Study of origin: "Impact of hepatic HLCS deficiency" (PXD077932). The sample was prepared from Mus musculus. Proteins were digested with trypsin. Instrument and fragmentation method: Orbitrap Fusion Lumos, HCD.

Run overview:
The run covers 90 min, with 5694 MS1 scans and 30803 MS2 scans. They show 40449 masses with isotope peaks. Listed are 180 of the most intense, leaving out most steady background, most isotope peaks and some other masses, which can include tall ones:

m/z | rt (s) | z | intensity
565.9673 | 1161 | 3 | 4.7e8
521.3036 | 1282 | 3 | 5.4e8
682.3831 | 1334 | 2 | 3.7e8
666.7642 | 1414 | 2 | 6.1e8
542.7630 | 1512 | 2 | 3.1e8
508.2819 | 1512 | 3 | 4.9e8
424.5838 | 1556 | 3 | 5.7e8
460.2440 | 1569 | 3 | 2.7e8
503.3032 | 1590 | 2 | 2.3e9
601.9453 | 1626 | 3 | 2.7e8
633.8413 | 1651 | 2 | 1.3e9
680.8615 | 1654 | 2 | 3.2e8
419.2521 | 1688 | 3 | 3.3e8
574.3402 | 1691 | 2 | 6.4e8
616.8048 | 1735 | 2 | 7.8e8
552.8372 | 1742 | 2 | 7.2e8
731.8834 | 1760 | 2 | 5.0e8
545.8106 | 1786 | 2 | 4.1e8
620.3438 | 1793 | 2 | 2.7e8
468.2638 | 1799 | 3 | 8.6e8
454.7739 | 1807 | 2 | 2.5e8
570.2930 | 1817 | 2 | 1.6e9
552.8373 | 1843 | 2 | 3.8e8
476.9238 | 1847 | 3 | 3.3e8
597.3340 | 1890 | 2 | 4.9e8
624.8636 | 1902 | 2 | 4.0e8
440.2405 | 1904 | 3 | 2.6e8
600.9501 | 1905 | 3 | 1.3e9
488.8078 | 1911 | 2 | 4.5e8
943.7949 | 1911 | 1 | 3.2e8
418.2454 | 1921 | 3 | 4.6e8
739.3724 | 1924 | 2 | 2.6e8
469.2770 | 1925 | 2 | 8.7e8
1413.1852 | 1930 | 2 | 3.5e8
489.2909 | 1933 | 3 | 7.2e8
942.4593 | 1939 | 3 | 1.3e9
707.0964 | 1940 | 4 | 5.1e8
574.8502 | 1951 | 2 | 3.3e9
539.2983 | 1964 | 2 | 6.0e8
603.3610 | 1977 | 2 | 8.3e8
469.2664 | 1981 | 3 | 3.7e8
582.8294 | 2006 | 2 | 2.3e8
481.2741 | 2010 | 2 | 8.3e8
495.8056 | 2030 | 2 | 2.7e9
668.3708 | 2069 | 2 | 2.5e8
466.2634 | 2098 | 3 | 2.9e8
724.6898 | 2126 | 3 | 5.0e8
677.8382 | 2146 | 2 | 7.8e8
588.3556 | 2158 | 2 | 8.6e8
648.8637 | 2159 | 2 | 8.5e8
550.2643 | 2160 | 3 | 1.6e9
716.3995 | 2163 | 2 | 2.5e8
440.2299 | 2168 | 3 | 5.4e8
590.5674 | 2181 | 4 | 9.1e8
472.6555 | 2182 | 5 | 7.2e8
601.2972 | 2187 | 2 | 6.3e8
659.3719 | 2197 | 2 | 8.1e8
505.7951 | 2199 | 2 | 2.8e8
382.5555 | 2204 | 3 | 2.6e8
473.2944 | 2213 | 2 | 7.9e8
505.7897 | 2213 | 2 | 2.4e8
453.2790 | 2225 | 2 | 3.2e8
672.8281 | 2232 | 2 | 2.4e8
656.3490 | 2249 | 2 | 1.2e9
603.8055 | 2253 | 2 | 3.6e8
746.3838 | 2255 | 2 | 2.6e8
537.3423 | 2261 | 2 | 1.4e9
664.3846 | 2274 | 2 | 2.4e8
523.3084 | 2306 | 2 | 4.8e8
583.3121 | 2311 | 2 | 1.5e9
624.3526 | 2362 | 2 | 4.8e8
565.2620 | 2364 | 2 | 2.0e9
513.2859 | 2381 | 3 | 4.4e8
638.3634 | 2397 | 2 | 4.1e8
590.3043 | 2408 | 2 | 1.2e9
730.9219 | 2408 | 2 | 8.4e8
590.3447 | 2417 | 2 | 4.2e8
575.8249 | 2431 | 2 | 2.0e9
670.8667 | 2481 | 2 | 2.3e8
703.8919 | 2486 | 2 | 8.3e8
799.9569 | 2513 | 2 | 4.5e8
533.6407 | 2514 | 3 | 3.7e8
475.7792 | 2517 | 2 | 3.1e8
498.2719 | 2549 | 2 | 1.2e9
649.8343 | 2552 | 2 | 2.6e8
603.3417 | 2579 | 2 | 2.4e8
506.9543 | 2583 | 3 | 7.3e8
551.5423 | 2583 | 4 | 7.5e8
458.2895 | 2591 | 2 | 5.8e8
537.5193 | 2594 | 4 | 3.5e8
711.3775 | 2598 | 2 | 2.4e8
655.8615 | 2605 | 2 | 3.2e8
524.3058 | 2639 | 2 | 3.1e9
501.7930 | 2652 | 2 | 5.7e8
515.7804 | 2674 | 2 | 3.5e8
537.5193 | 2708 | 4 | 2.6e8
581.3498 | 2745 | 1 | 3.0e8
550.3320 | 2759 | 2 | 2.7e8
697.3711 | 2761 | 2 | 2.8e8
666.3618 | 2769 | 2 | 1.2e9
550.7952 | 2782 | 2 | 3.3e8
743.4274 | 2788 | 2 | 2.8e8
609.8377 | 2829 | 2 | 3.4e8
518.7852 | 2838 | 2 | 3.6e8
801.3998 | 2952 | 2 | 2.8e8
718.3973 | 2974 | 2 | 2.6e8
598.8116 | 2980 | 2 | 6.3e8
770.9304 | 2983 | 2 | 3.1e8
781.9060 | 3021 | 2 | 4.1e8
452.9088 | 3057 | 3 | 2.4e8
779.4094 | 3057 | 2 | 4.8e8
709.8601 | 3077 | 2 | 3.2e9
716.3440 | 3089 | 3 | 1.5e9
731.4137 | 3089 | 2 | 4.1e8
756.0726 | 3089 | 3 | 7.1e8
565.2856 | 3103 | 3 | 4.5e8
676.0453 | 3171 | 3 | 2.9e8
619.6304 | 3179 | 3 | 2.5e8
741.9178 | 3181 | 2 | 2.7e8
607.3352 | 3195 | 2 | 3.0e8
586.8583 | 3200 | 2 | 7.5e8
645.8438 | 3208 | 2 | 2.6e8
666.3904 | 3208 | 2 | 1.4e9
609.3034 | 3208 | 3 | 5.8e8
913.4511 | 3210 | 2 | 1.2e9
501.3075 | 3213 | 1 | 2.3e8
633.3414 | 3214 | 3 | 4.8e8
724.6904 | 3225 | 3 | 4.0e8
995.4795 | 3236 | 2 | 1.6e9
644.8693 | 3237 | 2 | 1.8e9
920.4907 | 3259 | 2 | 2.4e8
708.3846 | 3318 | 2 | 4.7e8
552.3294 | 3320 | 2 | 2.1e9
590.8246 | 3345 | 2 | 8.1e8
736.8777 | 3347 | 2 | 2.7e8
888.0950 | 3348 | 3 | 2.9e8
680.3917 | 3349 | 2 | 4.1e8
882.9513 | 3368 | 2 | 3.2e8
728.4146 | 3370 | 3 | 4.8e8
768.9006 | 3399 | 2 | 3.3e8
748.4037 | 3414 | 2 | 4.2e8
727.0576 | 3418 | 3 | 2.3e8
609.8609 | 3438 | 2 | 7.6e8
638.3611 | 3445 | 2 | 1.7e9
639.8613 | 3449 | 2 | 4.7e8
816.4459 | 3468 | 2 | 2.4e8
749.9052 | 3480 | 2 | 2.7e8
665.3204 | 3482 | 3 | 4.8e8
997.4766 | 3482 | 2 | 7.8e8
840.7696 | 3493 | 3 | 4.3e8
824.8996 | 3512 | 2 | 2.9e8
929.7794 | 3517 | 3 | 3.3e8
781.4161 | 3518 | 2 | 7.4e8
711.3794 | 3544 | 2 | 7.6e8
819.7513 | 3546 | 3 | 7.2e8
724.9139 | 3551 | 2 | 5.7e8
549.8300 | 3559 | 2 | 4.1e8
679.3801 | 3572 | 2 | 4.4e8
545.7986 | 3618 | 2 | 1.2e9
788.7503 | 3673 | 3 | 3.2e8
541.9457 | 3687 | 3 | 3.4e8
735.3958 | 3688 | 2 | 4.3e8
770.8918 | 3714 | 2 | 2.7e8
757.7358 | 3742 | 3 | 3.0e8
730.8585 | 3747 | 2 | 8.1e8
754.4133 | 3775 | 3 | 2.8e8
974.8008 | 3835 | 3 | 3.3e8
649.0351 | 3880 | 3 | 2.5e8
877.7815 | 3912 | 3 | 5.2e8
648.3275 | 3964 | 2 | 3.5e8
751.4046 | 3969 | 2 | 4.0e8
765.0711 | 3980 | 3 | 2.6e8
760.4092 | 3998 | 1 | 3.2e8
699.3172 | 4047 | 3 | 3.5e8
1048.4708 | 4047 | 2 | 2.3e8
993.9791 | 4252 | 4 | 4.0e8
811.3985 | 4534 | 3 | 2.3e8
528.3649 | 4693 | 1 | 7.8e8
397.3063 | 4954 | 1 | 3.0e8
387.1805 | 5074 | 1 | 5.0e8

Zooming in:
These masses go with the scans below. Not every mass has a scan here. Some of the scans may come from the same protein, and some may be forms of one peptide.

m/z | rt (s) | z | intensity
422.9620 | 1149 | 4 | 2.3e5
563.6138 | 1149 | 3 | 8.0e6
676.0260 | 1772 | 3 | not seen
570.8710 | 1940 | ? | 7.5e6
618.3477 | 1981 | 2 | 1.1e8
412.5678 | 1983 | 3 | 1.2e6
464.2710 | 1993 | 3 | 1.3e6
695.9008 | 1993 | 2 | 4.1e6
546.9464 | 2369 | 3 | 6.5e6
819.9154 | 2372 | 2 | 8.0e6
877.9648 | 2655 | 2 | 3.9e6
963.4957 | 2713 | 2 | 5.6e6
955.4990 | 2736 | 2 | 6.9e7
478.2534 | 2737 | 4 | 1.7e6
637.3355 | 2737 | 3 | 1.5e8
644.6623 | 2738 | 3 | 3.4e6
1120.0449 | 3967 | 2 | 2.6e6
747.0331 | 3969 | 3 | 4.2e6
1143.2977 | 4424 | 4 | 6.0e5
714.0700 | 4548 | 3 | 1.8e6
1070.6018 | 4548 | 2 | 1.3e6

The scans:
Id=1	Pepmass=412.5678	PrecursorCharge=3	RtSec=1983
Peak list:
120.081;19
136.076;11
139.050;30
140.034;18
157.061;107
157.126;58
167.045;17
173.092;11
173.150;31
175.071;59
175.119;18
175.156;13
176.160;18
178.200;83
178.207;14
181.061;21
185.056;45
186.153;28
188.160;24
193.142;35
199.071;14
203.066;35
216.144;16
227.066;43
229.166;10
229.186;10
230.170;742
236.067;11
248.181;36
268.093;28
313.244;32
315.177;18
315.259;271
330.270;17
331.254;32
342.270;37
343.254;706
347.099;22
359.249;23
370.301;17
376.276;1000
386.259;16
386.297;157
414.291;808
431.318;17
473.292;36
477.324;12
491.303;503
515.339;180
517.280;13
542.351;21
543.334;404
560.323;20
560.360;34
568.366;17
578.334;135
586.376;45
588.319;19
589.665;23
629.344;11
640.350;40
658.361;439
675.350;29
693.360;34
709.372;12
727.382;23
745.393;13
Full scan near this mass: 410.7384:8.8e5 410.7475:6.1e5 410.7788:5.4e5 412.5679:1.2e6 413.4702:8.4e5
Sequence: [+229.1629]-LAEDSDK[+229.1629]
Probability: 0.99
Other candidates: none
Matched peaks: 175.071 [internal-DS-CO] | 185.056 [internal-DS-H2O] | 203.066 [internal-DS] | 230.170 [tag ion] | 315.259 [a1] | 343.254 [b1] | 359.249 [y1-NH3] | 376.276 [y1] | 386.297 [a2] | 414.291 [b2] | 473.292 [y2-H2O] | 491.303 [y2] | 515.339 [a3] | 543.334 [b3] | 560.323 [y3-H2O] | 578.334 [y3] | 640.350 [b4-H2O] | 658.361 [b4] | 675.350 [y4-H2O] | 693.360 [y4] | 727.382 [b5-H2O] | 745.393 [b5]

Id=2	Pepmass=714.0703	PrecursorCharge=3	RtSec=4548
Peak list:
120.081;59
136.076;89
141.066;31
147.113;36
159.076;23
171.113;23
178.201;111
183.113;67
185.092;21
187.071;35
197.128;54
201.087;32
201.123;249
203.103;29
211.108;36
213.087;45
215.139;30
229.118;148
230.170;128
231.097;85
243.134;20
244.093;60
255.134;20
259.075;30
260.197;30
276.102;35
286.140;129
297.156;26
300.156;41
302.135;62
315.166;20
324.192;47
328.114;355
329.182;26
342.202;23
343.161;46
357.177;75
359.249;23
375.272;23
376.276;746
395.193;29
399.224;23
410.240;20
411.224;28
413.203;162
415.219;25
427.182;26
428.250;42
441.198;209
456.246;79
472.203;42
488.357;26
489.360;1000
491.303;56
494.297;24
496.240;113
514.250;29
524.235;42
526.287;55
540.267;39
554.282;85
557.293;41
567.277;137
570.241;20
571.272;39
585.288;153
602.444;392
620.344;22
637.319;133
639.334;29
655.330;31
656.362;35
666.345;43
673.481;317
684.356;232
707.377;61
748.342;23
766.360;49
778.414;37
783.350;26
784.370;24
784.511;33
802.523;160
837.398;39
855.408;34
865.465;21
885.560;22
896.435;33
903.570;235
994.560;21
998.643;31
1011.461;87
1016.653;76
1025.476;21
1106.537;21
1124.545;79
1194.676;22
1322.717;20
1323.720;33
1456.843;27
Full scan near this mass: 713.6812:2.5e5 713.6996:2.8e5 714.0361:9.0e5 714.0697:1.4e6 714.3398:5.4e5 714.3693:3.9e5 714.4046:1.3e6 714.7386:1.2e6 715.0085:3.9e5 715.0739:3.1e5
Sequence: EVLGDAVPDDILTEAILK[+229.1629]
Probability: 0.99
Other candidates: none
Matched peaks: 159.076 [internal-DA-CO] | 171.113 [internal-LG] | 185.092 [internal-PD-CO] | 187.071 [internal-DA] | 197.128 [internal-VP] | 201.087 [internal-EA] | 201.123 [a2] | 203.103 [internal-TE-CO] | 211.108 [b2-H2O] | 213.087 [internal-PD] | 215.139 [internal-LT] | 229.118 [b2] | 230.170 [tag ion] | 231.097 [internal-TE] | 244.093 [internal-GDA] | 286.140 [internal-LGD] | 302.135 [internal-TEA] | 324.192 [b3-H2O] | 328.114 [internal-PDD] | 342.202 [b3] | 343.161 [internal-GDAV] | 357.177 [internal-LGDA] | 359.249 [y1-NH3] | 376.276 [y1] | 399.224 [b4] | 415.219 [internal-LTEA] | 427.182 [internal-VPDD] | 441.198 [internal-PDDI] | 489.360 [y2] | 496.240 [b5-H2O] | 514.250 [b5] | 554.282 [internal-PDDIL] | 557.293 [a6] | 567.277 [b6-H2O] | 585.288 [b6] | 602.444 [y3] | 655.330 [internal-PDDILT] | 656.362 [a7] | 666.345 [b7-H2O] | 673.481 [y4] | 684.356 [b7] | 784.511 [y5-H2O] | 802.523 [y5] | 885.560 [y6-H2O] | 896.435 [b9] | 903.570 [y6] | 998.643 [y7-H2O] | 1011.461 [b10] | 1016.653 [y7] | 1106.537 [b11-H2O] | 1124.545 [b11] | 1456.843 [y11]

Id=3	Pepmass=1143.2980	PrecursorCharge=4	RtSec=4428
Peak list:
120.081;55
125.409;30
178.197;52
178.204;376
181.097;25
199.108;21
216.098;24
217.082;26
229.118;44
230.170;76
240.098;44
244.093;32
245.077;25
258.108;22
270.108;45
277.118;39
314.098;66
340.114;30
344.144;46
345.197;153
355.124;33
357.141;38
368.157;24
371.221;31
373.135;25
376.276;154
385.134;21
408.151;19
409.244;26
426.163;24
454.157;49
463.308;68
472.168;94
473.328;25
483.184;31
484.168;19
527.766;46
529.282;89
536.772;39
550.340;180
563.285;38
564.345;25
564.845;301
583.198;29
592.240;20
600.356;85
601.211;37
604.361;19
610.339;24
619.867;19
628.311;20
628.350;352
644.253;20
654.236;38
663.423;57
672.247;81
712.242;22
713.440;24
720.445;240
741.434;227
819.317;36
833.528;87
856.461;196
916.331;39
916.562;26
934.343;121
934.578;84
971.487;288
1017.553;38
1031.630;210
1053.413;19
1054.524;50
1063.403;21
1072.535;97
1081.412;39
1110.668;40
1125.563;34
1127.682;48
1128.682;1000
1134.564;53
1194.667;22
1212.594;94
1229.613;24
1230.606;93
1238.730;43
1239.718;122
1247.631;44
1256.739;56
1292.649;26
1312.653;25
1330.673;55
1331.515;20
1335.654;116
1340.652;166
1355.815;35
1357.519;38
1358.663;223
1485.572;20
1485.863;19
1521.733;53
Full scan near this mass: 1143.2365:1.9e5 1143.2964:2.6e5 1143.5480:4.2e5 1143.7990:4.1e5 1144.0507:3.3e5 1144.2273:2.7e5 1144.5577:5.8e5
Sequence: [+229.1629]-DPSVLDDTASQPGDSDEAFDFFEQQDEVQPPTLGLSSK[+229.1629]
Probability: 0.99
Other candidates: none
Matched peaks: 120.081 [Imm-F] | 181.097 [internal-PT-H2O] | 199.108 [internal-PT] | 216.098 [internal-SQ] | 217.082 [internal-DT] | 229.118 [internal-LD] | 230.170 [tag ion] | 240.098 [internal-EQ-H2O] | 244.093 [internal-QD] | 245.077 [internal-DE] | 258.108 [internal-EQ] | 270.108 [internal-PGD] | 277.118 [internal-FE] | 344.144 [internal-LDD] | 345.197 [b1] | 355.124 [internal-QDE-H2O] | 357.141 [internal-PGDS] | 373.135 [internal-QDE] | 376.276 [y1] | 409.244 [internal-PPTL] | 463.308 [y2] | 472.168 [internal-PGDSD] | 529.282 [b3] | 550.340 [y3] | 564.845 [y9 2+] | 600.356 [a4] | 601.211 [internal-PGDSDE] | 610.339 [b4-H2O] | 619.867 [y10-H2O 2+] | 628.350 [b4] | 663.423 [y4] | 713.440 [a5] | 720.445 [y5] | 741.434 [b5] | 833.528 [y6] | 856.461 [b6] | 916.562 [y7-H2O] | 934.578 [y7] | 971.487 [b7] | 1031.630 [y8] | 1054.524 [b8-H2O] | 1072.535 [b8] | 1110.668 [y9-H2O] | 1125.563 [b9-H2O] | 1128.682 [y9] | 1212.594 [b10-H2O] | 1230.606 [b10] | 1238.730 [y10-H2O] | 1239.718 [y10-NH3] | 1256.739 [y10] | 1330.673 [a11] | 1340.652 [b11-H2O] | 1355.815 [y11] | 1358.663 [b11]

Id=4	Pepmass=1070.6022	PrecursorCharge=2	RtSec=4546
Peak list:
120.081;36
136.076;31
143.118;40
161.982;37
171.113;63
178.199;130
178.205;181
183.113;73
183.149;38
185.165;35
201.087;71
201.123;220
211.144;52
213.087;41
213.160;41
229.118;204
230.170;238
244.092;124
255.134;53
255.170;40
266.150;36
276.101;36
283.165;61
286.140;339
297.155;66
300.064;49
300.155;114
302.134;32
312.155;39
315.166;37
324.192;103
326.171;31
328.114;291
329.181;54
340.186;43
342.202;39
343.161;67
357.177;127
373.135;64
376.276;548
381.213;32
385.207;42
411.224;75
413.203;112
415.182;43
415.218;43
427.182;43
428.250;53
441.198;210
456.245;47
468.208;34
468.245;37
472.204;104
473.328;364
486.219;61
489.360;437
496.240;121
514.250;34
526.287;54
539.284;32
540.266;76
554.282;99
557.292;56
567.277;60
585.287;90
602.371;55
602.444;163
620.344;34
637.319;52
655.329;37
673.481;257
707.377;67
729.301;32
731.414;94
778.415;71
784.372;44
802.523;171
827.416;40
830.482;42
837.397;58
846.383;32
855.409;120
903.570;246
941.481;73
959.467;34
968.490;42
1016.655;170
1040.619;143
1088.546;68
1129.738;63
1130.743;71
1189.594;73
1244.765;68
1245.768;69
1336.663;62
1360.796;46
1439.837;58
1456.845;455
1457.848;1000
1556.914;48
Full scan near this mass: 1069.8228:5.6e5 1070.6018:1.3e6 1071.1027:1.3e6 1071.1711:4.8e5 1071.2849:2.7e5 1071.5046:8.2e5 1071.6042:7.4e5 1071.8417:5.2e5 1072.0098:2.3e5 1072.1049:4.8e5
The same neutral mass as scan 2, in a different charge state and at about the same time. Shared peaks include scan 2's y1, y2, y3, y4, y5, y6, y7 and y11.
Sequence: EVLGDAVPDDILTEAILK[+229.1629]
Probability: 0.99
Other candidates: none
Matched peaks: 201.123 [a2] | 229.118 [b2] | 230.170 [tag ion] | 244.092 [internal-GDA] | 286.140 [internal-LGD] | 302.134 [internal-TEA] | 312.155 [internal-VPD] | 324.192 [b3-H2O] | 328.114 [internal-PDD] | 342.202 [b3] | 343.161 [internal-GDAV] | 357.177 [internal-LGDA] | 376.276 [y1] | 381.213 [b4-H2O] | 385.207 [internal-VLGD] | 415.218 [internal-LTEA] | 427.182 [internal-VPDD] | 441.198 [internal-PDDI] | 489.360 [y2] | 496.240 [b5-H2O] | 514.250 [b5] | 554.282 [internal-PDDIL] | 557.292 [a6] | 567.277 [b6-H2O] | 585.287 [b6] | 602.444 [y3] | 655.329 [internal-PDDILT] | 673.481 [y4] | 802.523 [y5] | 903.570 [y6] | 1016.655 [y7] | 1129.738 [y8] | 1130.743 [y8 13C] | 1244.765 [y9] | 1245.768 [y9 13C] | 1456.845 [y11]

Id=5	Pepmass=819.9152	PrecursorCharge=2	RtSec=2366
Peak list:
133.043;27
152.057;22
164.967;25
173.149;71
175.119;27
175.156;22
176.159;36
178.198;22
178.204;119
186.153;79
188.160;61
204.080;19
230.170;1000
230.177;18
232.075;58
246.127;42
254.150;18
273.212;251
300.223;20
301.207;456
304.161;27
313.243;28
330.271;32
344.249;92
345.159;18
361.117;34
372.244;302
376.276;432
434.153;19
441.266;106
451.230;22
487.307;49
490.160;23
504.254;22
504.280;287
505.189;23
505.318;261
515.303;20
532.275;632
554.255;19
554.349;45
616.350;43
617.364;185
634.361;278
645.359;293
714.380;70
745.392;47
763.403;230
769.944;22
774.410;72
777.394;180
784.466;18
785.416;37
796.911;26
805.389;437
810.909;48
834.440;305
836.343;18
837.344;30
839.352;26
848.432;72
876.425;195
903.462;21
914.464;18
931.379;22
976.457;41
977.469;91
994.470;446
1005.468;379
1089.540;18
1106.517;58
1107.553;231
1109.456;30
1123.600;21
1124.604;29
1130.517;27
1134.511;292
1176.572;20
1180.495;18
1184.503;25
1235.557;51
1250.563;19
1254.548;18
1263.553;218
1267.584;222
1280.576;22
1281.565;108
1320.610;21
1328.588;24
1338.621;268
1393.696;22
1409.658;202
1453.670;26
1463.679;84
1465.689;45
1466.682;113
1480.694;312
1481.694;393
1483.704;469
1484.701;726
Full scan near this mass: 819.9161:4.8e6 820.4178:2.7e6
Sequence: [+229.1629]-AAC[+57.0215]IC[+57.0215]AEEEK[+229.1629]
Probability: 0.99
Other candidates: none
Matched peaks: 133.043 [Imm-C(cam)] | 204.080 [internal-AC[+57.0215]-CO] | 230.170 [tag ion] | 232.075 [internal-AC[+57.0215]] | 273.212 [a1] | 301.207 [b1] | 344.249 [a2] | 345.159 [internal-AC[+57.0215]I] | 361.117 [internal-C[+57.0215]AE] | 372.244 [b2] | 376.276 [y1] | 434.153 [internal-C[+57.0215]IC[+57.0215]] | 487.307 [y2-H2O] | 490.160 [internal-C[+57.0215]AEE] | 504.280 [a3] | 505.189 [internal-AC[+57.0215]IC[+57.0215]] | 505.318 [y2] | 532.275 [b3] | 616.350 [y3-H2O] | 617.364 [a4] | 634.361 [y3] | 645.359 [b4] | 745.392 [y4-H2O] | 763.403 [y4] | 777.394 [a5] | 805.389 [b5] | 810.909 [precursor-H2O 2+] | 834.440 [y5] | 848.432 [a6] | 876.425 [b6] | 976.457 [y6-H2O] | 977.469 [a7] | 994.470 [y6] | 1005.468 [b7] | 1089.540 [y7-H2O] | 1106.517 [a8] | 1107.553 [y7] | 1134.511 [b8] | 1235.557 [a9] | 1250.563 [y8-NH3] | 1263.553 [b9] | 1267.584 [y8] | 1320.610 [y9-H2O] | 1338.621 [y9]

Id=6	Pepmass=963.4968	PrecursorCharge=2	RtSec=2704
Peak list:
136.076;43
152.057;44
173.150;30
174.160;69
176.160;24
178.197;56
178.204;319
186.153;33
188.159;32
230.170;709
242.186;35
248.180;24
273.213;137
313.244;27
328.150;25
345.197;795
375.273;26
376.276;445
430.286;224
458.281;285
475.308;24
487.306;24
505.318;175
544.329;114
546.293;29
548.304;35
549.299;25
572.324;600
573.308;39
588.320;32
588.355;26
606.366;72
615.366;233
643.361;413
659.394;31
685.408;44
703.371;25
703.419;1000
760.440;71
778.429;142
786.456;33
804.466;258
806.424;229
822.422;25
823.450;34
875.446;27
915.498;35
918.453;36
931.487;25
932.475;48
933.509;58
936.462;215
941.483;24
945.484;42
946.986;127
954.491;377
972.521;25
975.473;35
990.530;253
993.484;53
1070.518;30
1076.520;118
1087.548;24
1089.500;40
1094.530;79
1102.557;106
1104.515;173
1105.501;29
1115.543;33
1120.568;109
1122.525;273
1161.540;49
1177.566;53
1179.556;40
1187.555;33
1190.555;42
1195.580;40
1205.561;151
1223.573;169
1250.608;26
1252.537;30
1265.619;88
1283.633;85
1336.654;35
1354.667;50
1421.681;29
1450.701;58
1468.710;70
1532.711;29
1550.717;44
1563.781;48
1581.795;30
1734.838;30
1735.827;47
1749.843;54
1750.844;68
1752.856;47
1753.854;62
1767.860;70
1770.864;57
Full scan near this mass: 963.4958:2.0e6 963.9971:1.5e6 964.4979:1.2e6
Sequence: no reliable match

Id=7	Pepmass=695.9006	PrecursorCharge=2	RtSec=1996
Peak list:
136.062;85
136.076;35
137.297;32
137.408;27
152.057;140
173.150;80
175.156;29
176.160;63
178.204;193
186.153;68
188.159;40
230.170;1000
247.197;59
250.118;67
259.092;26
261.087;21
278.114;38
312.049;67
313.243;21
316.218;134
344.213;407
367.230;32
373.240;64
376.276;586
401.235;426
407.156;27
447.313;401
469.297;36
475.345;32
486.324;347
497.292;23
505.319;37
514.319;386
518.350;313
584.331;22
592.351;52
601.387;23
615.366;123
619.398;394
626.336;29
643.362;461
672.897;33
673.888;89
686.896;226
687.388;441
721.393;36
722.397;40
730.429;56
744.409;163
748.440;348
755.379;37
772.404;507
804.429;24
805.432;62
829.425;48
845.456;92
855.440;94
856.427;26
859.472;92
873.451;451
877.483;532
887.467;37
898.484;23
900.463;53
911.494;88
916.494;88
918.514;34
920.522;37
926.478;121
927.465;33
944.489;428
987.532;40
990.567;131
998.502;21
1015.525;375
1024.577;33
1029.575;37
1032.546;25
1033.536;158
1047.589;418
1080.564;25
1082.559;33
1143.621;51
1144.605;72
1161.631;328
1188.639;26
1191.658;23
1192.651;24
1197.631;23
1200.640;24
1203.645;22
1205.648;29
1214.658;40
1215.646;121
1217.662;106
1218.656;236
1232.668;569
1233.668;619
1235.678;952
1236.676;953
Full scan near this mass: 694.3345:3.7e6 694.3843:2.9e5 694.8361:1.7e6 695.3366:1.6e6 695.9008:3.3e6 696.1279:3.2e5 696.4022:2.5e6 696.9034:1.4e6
Sequence: [+229.1629]-NGIEETAAK[+229.1629]
Probability: 0.99
Other candidates: none
Matched peaks: 230.170 [tag ion] | 259.092 [internal-EE] | 316.218 [a1] | 344.213 [b1] | 373.240 [a2] | 376.276 [y1] | 401.235 [b2] | 447.313 [y2] | 486.324 [a3] | 497.292 [b3-NH3] | 514.319 [b3] | 518.350 [y3] | 601.387 [y4-H2O] | 615.366 [a4] | 619.398 [y4] | 626.336 [b4-NH3] | 643.362 [b4] | 686.896 [precursor-H2O 2+] | 687.388 [precursor-NH3 2+] | 730.429 [y5-H2O] | 744.409 [a5] | 748.440 [y5] | 755.379 [b5-NH3] | 772.404 [b5] | 845.456 [a6] | 855.440 [b6-H2O] | 856.427 [b6-NH3] | 859.472 [y6-H2O] | 873.451 [b6] | 877.483 [y6] | 916.494 [a7] | 926.478 [b7-H2O] | 927.465 [b7-NH3] | 944.489 [b7] | 987.532 [a8] | 990.567 [y7] | 998.502 [b8-NH3] | 1015.525 [b8] | 1029.575 [y8-H2O] | 1047.589 [y8]

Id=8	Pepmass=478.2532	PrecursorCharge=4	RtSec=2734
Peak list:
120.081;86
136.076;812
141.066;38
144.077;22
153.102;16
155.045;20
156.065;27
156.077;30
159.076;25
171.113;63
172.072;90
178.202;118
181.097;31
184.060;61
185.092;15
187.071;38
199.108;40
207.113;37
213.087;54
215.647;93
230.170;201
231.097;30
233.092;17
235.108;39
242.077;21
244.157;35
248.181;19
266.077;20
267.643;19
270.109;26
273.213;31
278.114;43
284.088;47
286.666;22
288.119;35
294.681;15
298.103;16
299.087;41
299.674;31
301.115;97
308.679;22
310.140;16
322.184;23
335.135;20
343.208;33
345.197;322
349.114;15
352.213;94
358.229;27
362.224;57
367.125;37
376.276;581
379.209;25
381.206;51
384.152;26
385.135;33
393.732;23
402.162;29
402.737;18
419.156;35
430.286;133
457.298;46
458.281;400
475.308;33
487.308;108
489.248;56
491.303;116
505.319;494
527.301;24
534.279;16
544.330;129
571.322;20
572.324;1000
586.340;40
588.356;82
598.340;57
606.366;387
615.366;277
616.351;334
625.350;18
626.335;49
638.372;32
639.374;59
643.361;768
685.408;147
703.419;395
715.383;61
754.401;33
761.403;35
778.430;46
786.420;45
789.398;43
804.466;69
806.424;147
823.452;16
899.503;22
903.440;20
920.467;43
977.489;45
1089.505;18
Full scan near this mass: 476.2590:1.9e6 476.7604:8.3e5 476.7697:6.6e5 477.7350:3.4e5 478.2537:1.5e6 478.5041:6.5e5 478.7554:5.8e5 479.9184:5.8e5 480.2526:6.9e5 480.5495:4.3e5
Sequence: [+229.1629]-DINAYNGETPTEK[+229.1629]
Probability: 0.99
Other candidates: none
Matched peaks: 136.076 [Imm-Y] | 144.077 [internal-NG-CO] | 159.076 [internal-GE-CO] | 171.113 [internal-TP-CO] | 172.072 [internal-NG] | 181.097 [internal-TP-H2O] | 187.071 [internal-GE] | 199.108 [internal-TP] | 207.113 [internal-AY-CO] | 213.087 [internal-ET-H2O] | 230.170 [tag ion] | 231.097 [internal-ET] | 235.108 [internal-AY] | 244.157 [y2-H2O 2+] | 270.109 [internal-GET-H2O] | 278.114 [internal-YN] | 288.119 [internal-GET] | 294.681 [y3-H2O 2+] | 301.115 [internal-NGE] | 335.135 [internal-YNG] | 343.208 [y4-H2O 2+] | 345.197 [b1] | 352.213 [y4 2+] | 376.276 [y1] | 393.732 [y5-H2O 2+] | 402.162 [internal-NGET] | 402.737 [y5 2+] | 430.286 [a2] | 458.281 [b2] | 487.308 [y2-H2O] | 505.319 [y2] | 544.330 [a3] | 572.324 [b3] | 588.356 [y3-H2O] | 606.366 [y3] | 615.366 [a4] | 625.350 [b4-H2O] | 626.335 [b4-NH3] | 643.361 [b4] | 685.408 [y4-H2O] | 703.419 [y4] | 778.430 [a5] | 789.398 [b5-NH3] | 804.466 [y5] | 806.424 [b5] | 903.440 [b6-NH3] | 920.467 [b6] | 977.489 [b7] | 1089.505 [b8-NH3]

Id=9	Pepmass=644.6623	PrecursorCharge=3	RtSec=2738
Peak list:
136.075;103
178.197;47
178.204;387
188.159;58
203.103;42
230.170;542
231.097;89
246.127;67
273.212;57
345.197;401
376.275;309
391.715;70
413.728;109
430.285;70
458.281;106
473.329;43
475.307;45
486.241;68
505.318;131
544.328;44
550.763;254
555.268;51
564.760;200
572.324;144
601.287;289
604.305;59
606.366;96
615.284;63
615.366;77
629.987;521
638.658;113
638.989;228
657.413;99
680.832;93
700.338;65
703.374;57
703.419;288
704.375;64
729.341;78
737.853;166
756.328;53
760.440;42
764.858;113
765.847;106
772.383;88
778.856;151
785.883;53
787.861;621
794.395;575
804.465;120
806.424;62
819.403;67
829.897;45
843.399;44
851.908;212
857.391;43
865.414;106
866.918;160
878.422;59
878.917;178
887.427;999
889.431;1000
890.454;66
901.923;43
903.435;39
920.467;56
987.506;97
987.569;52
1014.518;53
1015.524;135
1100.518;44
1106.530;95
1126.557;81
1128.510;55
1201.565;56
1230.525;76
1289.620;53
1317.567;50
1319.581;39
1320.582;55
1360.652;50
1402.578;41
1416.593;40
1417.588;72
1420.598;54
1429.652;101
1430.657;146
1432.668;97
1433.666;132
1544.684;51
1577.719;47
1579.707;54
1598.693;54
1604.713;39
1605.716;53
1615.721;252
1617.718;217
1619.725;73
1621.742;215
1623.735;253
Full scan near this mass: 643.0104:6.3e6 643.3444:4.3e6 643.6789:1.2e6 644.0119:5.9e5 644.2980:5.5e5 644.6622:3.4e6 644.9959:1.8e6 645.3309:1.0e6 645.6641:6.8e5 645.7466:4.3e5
Against scan 8, the neutral mass is about 21.98 Da heavier. The peaks in common include that scan's b3, b5, b6, y1, y2, y3, y4 and y5.
Sequence: [+229.1629]-DINAYNGETPTEK[+229.1629] and a sodium ion in place of a proton (+21.982 Da), position not fixed by the fragments
Probability: 0.90
Other candidates: none
Matched peaks: 136.075 [Imm-Y] | 230.170 [tag ion] | 345.197 [b1] | 376.275 [y1] | 430.285 [a2] | 458.281 [b2] | 505.318 [y2] | 544.328 [a3] | 555.268 [y8-NH3 2+] | 572.324 [b3] | 606.366 [y3] | 638.658 [precursor-H2O 3+] | 638.989 [precursor-NH3 3+] | 680.832 [y10 2+] | 703.419 [y4] | 729.341 [y11-NH3 2+] | 737.853 [y11 2+] | 785.883 [y12-NH3 2+] | 794.395 [y12 2+] | 804.465 [y5] | 806.424 [b5] | 903.435 [b6-NH3] | 920.467 [b6] | 1100.518 [a8] | 1126.557 [y8] | 1128.510 [b8] | 1289.620 [y9] | 1360.652 [y10]

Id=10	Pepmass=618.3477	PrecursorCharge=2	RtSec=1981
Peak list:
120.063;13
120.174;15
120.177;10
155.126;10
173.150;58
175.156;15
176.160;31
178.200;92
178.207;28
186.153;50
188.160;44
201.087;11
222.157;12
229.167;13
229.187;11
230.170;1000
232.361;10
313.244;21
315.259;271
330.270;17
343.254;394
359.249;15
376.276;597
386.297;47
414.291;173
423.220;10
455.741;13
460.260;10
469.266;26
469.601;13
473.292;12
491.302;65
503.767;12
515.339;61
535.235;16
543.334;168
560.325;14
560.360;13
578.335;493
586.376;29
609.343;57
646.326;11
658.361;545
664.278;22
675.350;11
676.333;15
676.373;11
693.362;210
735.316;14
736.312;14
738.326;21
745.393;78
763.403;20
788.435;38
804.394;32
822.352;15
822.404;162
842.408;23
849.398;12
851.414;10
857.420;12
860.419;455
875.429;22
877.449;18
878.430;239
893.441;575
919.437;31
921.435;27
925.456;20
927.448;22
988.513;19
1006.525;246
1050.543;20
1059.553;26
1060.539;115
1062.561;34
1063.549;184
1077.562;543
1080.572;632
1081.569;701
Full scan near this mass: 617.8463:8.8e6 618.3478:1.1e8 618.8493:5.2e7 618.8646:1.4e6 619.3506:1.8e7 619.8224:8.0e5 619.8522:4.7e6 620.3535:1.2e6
The same neutral mass as scan 1, at another charge and at about the same time. The peaks in common include scan 1's b2, b3, b4, b5, y1, y2, y3 and y4.
Sequence: [+229.1629]-LAEDSDK[+229.1629]
Probability: 0.99
Other candidates: none
Matched peaks: 201.087 [internal-AE] | 230.170 [tag ion] | 315.259 [a1] | 343.254 [b1] | 359.249 [y1-NH3] | 376.276 [y1] | 386.297 [a2] | 414.291 [b2] | 473.292 [y2-H2O] | 491.302 [y2] | 515.339 [a3] | 543.334 [b3] | 560.325 [y3-H2O] | 578.335 [y3] | 609.343 [precursor-H2O 2+] | 658.361 [b4] | 675.350 [y4-H2O] | 676.333 [y4-NH3] | 693.362 [y4] | 745.393 [b5] | 804.394 [y5-H2O] | 822.404 [y5] | 842.408 [b6-H2O] | 860.419 [b6] | 875.429 [y6-H2O] | 893.441 [y6]

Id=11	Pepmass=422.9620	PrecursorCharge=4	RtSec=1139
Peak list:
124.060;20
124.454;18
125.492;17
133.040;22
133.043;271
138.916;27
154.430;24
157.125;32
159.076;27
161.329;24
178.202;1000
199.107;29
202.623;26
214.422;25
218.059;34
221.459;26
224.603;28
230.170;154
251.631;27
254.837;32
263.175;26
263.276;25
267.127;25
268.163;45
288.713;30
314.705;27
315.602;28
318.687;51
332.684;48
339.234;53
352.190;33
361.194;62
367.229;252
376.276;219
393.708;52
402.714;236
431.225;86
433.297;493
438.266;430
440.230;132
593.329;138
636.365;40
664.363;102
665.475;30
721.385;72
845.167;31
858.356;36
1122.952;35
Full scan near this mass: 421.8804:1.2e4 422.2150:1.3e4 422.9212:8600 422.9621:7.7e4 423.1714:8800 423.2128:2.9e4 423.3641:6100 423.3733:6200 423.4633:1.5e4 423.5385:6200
Sequence: [+229.1629]-HAPEGTGGC[+57.0215]C[+57.0215]GK[+229.1629]
Probability: 0.99
Other candidates: none
Matched peaks: 133.043 [Imm-C(cam)] | 159.076 [internal-GT] | 218.059 [internal-GC[+57.0215]] | 230.170 [tag ion] | 268.163 [b3 2+] | 332.684 [b4 2+] | 339.234 [a1] | 352.190 [b5-H2O 2+] | 361.194 [b5 2+] | 367.229 [b1] | 376.276 [y1] | 402.714 [b6-H2O 2+] | 431.225 [b7-H2O 2+] | 433.297 [y2] | 438.266 [b2] | 440.230 [b7 2+] | 593.329 [y3] | 636.365 [a4] | 664.363 [b4] | 721.385 [b5]

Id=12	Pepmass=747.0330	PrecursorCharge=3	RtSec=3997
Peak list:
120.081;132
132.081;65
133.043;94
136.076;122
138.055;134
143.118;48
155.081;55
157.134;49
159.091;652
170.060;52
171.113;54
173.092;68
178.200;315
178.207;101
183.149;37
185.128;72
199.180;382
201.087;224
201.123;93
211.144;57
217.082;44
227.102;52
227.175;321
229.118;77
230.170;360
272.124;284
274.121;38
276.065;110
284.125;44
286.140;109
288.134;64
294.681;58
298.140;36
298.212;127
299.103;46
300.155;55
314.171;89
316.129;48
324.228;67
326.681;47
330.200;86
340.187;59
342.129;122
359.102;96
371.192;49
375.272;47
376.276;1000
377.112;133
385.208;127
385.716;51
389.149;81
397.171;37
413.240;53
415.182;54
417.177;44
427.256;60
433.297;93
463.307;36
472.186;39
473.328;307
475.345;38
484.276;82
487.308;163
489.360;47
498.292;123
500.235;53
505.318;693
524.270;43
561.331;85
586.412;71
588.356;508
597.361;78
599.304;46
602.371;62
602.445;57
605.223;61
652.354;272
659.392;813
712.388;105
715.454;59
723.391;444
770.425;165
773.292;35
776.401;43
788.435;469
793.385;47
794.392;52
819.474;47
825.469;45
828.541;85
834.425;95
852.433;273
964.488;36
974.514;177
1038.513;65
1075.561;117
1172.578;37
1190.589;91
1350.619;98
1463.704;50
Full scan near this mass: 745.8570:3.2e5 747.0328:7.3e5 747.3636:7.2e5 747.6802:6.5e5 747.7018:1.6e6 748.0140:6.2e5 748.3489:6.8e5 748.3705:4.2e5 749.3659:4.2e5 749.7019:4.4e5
Sequence: LLAEAVDLC[+57.0215]DTWEAM[+15.9949]EK[+229.1629]
Probability: 0.99
Other candidates: none
Matched peaks: 133.043 [Imm-C(cam)] | 159.091 [Imm-W] | 199.180 [a2] | 227.175 [b2] | 230.170 [tag ion] | 272.124 [internal-AEA] | 286.140 [internal-AVD] | 294.681 [y3-CH4SO 2+] | 298.212 [b3] | 300.155 [internal-EAV] | 314.171 [internal-LAE] | 326.681 [y3 2+] | 359.102 [internal-C[+57.0215]DT-H2O] | 371.192 [internal-AEAV] | 376.276 [y1] | 377.112 [internal-C[+57.0215]DT] | 385.208 [internal-LAEA] | 389.149 [internal-DLC[+57.0215]] | 415.182 [internal-EAVD] | 417.177 [internal-TWE] | 427.256 [b4] | 487.308 [y2-H2O] | 498.292 [b5] | 505.318 [y2] | 588.356 [y3-CH4SO] | 597.361 [b6] | 652.354 [y3] | 659.392 [y4-CH4SO] | 712.388 [b7] | 723.391 [y4] | 788.435 [y5-CH4SO] | 825.469 [b8] | 834.425 [y5-H2O] | 852.433 [y5] | 974.514 [y6-CH4SO] | 1038.513 [y6] | 1075.561 [y7-CH4SO] | 1190.589 [y8-CH4SO] | 1350.619 [y9-CH4SO] | 1463.704 [y10-CH4SO]

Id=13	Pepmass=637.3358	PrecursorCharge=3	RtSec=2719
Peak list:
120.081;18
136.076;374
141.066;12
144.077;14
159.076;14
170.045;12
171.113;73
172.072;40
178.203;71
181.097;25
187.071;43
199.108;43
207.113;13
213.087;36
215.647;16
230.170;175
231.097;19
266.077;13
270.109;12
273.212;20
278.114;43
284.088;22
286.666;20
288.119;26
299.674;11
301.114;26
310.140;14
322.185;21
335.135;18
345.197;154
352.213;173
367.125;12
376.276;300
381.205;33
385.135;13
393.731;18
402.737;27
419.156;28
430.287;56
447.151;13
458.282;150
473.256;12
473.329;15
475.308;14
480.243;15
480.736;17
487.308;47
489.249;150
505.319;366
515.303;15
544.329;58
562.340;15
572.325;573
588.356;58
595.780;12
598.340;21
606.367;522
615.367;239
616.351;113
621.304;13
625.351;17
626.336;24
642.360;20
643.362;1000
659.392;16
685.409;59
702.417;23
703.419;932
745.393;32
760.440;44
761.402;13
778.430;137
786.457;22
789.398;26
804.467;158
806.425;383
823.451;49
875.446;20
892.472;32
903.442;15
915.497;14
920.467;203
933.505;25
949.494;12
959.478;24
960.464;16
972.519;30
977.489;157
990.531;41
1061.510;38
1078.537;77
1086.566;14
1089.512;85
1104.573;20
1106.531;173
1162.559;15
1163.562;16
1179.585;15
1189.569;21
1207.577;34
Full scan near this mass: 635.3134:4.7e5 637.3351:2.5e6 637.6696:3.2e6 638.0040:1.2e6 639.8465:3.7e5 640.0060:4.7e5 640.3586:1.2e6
Same neutral mass as scan 8, in a different charge state and at about the same time. The peaks in common include that scan's b7, y1, y2, y3, y4, y4 2+, y5 and y5 2+.
Sequence: [+229.1629]-DINAYNGETPTEK[+229.1629]
Probability: 0.99
Other candidates: none
Matched peaks: 136.076 [Imm-Y] | 144.077 [internal-NG-CO] | 159.076 [internal-GE-CO] | 171.113 [internal-TP-CO] | 172.072 [internal-NG] | 181.097 [internal-TP-H2O] | 187.071 [internal-GE] | 199.108 [internal-TP] | 213.087 [internal-ET-H2O] | 230.170 [tag ion] | 231.097 [internal-ET] | 270.109 [internal-GET-H2O] | 278.114 [internal-YN] | 288.119 [internal-GET] | 301.114 [internal-NGE] | 335.135 [internal-YNG] | 345.197 [b1] | 352.213 [y4 2+] | 376.276 [y1] | 393.731 [y5-H2O 2+] | 402.737 [y5 2+] | 430.287 [a2] | 458.282 [b2] | 487.308 [y2-H2O] | 505.319 [y2] | 544.329 [a3] | 572.325 [b3] | 588.356 [y3-H2O] | 606.367 [y3] | 615.367 [a4] | 625.351 [b4-H2O] | 626.336 [b4-NH3] | 643.362 [b4] | 685.409 [y4-H2O] | 703.419 [y4] | 778.430 [a5] | 786.457 [y5-H2O] | 789.398 [b5-NH3] | 804.467 [y5] | 806.425 [b5] | 892.472 [a6] | 903.442 [b6-NH3] | 915.497 [y6-H2O] | 920.467 [b6] | 933.505 [y6] | 949.494 [a7] | 959.478 [b7-H2O] | 960.464 [b7-NH3] | 972.519 [y7-H2O] | 977.489 [b7] | 990.531 [y7] | 1078.537 [a8] | 1086.566 [y8-H2O] | 1089.512 [b8-NH3] | 1104.573 [y8] | 1106.531 [b8] | 1179.585 [a9] | 1189.569 [b9-H2O] | 1207.577 [b9]

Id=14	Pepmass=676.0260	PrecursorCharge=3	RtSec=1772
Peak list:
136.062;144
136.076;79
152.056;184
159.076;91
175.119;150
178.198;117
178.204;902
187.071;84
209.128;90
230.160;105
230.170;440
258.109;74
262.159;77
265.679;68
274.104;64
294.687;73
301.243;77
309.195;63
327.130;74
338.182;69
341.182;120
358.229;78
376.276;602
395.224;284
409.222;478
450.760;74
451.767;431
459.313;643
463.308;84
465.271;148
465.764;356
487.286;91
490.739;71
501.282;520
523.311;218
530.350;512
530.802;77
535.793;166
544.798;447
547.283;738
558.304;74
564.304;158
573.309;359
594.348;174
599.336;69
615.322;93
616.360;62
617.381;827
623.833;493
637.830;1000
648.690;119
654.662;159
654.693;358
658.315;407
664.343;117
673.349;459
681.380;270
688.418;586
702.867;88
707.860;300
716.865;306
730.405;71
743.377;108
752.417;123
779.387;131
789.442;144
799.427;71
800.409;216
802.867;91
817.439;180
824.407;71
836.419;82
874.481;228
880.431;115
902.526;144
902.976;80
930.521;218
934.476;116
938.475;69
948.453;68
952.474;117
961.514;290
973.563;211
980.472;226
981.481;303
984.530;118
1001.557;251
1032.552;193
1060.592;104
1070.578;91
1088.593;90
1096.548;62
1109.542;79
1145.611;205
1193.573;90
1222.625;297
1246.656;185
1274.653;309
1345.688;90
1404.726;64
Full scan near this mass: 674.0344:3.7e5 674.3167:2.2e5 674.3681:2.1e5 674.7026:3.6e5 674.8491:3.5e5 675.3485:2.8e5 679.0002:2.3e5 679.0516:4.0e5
Sequence: [+229.1629]-RTENSLASGEASAM[+15.9949]K[+229.1629]
Probability: 0.99
Other candidates: none
Matched peaks: 230.160 [y2-CH4SO 2+] | 230.170 [tag ion] | 258.109 [internal-GEA] | 262.159 [y2 2+] | 274.104 [internal-SGE] | 376.276 [y1] | 409.222 [b5 2+] | 459.313 [y2-CH4SO] | 465.764 [b6 2+] | 501.282 [b7 2+] | 523.311 [y2] | 530.350 [y3-CH4SO] | 535.793 [b8-H2O 2+] | 544.798 [b8 2+] | 564.304 [b9-H2O 2+] | 573.309 [b9 2+] | 594.348 [y3] | 599.336 [b3-NH3] | 616.360 [b3] | 617.381 [y4-CH4SO] | 637.830 [b10 2+] | 654.693 [precursor-CH4SO 3+] | 673.349 [b11 2+] | 681.380 [y4] | 688.418 [y5-CH4SO] | 707.860 [b12-H2O 2+] | 716.865 [b12 2+] | 730.405 [b4] | 743.377 [b13-H2O 2+] | 752.417 [y5] | 789.442 [a5] | 799.427 [b5-H2O] | 800.409 [b5-NH3] | 817.439 [b5] | 874.481 [y7-CH4SO] | 902.526 [a6] | 930.521 [b6] | 938.475 [y7] | 961.514 [y8-CH4SO] | 973.563 [a7] | 984.530 [b7-NH3] | 1001.557 [b7] | 1032.552 [y9-CH4SO] | 1060.592 [a8] | 1070.578 [b8-H2O] | 1088.593 [b8] | 1096.548 [y9] | 1145.611 [b9] | 1246.656 [a10] | 1274.653 [b10] | 1345.688 [b11]

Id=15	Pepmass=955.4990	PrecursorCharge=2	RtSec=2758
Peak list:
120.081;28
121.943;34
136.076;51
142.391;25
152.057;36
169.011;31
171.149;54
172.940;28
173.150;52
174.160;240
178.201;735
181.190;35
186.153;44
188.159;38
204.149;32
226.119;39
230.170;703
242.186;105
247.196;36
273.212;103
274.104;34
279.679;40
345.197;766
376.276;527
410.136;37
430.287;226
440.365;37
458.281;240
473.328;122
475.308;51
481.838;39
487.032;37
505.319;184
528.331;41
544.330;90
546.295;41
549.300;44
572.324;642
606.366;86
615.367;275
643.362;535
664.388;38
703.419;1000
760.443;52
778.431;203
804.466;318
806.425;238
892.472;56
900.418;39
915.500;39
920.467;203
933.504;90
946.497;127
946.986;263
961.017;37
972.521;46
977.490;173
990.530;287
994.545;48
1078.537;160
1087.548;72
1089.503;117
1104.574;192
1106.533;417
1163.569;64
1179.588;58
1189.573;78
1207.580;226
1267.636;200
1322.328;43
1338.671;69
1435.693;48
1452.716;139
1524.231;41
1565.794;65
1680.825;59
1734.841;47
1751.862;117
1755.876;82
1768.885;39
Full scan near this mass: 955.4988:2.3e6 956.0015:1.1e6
The same neutral mass as scan 8, at another charge and at about the same time. Recurring here: that scan's b5, b6, b7, y1, y2, y3, y4 and y5.
Sequence: [+229.1629]-DINAYNGETPTEK[+229.1629]
Probability: 0.99
Other candidates: none
Matched peaks: 136.076 [Imm-Y] | 230.170 [tag ion] | 345.197 [b1] | 376.276 [y1] | 430.287 [a2] | 458.281 [b2] | 505.319 [y2] | 544.330 [a3] | 572.324 [b3] | 606.366 [y3] | 615.367 [a4] | 643.362 [b4] | 703.419 [y4] | 778.431 [a5] | 804.466 [y5] | 806.425 [b5] | 892.472 [a6] | 915.500 [y6-H2O] | 920.467 [b6] | 933.504 [y6] | 946.497 [precursor-H2O 2+] | 946.986 [precursor-NH3 2+] | 972.521 [y7-H2O] | 977.490 [b7] | 990.530 [y7] | 1078.537 [a8] | 1087.548 [y8-NH3] | 1089.503 [b8-NH3] | 1104.574 [y8] | 1106.533 [b8] | 1179.588 [a9] | 1189.573 [b9-H2O] | 1207.580 [b9] | 1267.636 [y9] | 1338.671 [y10] | 1435.693 [y11-NH3] | 1452.716 [y11] | 1565.794 [y12]

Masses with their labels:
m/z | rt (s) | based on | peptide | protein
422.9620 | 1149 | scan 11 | [+229.1629]-HAPEGTGGC[+57.0215]C[+57.0215]GK[+229.1629] | As3mt
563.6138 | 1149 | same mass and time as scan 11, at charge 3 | [+229.1629]-HAPEGTGGC[+57.0215]C[+57.0215]GK[+229.1629] | As3mt
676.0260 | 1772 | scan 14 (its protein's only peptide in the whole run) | [+229.1629]-RTENSLASGEASAM[+15.9949]K[+229.1629] | Sart3 (rests on one peptide)
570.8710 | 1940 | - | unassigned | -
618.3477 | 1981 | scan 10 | [+229.1629]-LAEDSDK[+229.1629] | As3mt
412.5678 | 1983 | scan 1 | [+229.1629]-LAEDSDK[+229.1629] | As3mt
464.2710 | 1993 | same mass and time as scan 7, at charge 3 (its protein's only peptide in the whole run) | [+229.1629]-NGIEETAAK[+229.1629] | Hsd17b11 (rests on one peptide)
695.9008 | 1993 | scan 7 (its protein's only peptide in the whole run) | [+229.1629]-NGIEETAAK[+229.1629] | Hsd17b11 (rests on one peptide)
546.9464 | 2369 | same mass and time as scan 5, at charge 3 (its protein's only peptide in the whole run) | [+229.1629]-AAC[+57.0215]IC[+57.0215]AEEEK[+229.1629] | Pla2g12b (rests on one peptide)
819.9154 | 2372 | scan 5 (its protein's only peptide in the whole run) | [+229.1629]-AAC[+57.0215]IC[+57.0215]AEEEK[+229.1629] | Pla2g12b (rests on one peptide)
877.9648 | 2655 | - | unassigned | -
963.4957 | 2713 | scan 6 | unassigned | -
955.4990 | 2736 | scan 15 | [+229.1629]-DINAYNGETPTEK[+229.1629] | Prdx6
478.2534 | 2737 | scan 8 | [+229.1629]-DINAYNGETPTEK[+229.1629] | Prdx6
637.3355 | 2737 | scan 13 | [+229.1629]-DINAYNGETPTEK[+229.1629] | Prdx6
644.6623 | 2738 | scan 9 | [+229.1629]-DINAYNGETPTEK[+229.1629] with a sodium ion in place of a proton (+21.982 Da) (unlocalised) | Prdx6
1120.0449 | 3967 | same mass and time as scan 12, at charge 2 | LLAEAVDLC[+57.0215]DTWEAM[+15.9949]EK[+229.1629] | Akr1c14
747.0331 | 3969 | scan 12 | LLAEAVDLC[+57.0215]DTWEAM[+15.9949]EK[+229.1629] | Akr1c14
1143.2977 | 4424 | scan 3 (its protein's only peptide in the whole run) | [+229.1629]-DPSVLDDTASQPGDSDEAFDFFEQQDEVQPPTLGLSSK[+229.1629] | Hs1bp3 (rests on one peptide)
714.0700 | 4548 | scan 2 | EVLGDAVPDDILTEAILK[+229.1629] | Hbs1l
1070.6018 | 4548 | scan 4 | EVLGDAVPDDILTEAILK[+229.1629] | Hbs1l

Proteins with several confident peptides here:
- Scans 1, 10 and 11: 2 peptides of Arsenite methyltransferase (As3mt, Q91WU5). These scans cover residues 350-356 and 361-372 of its 376 residues.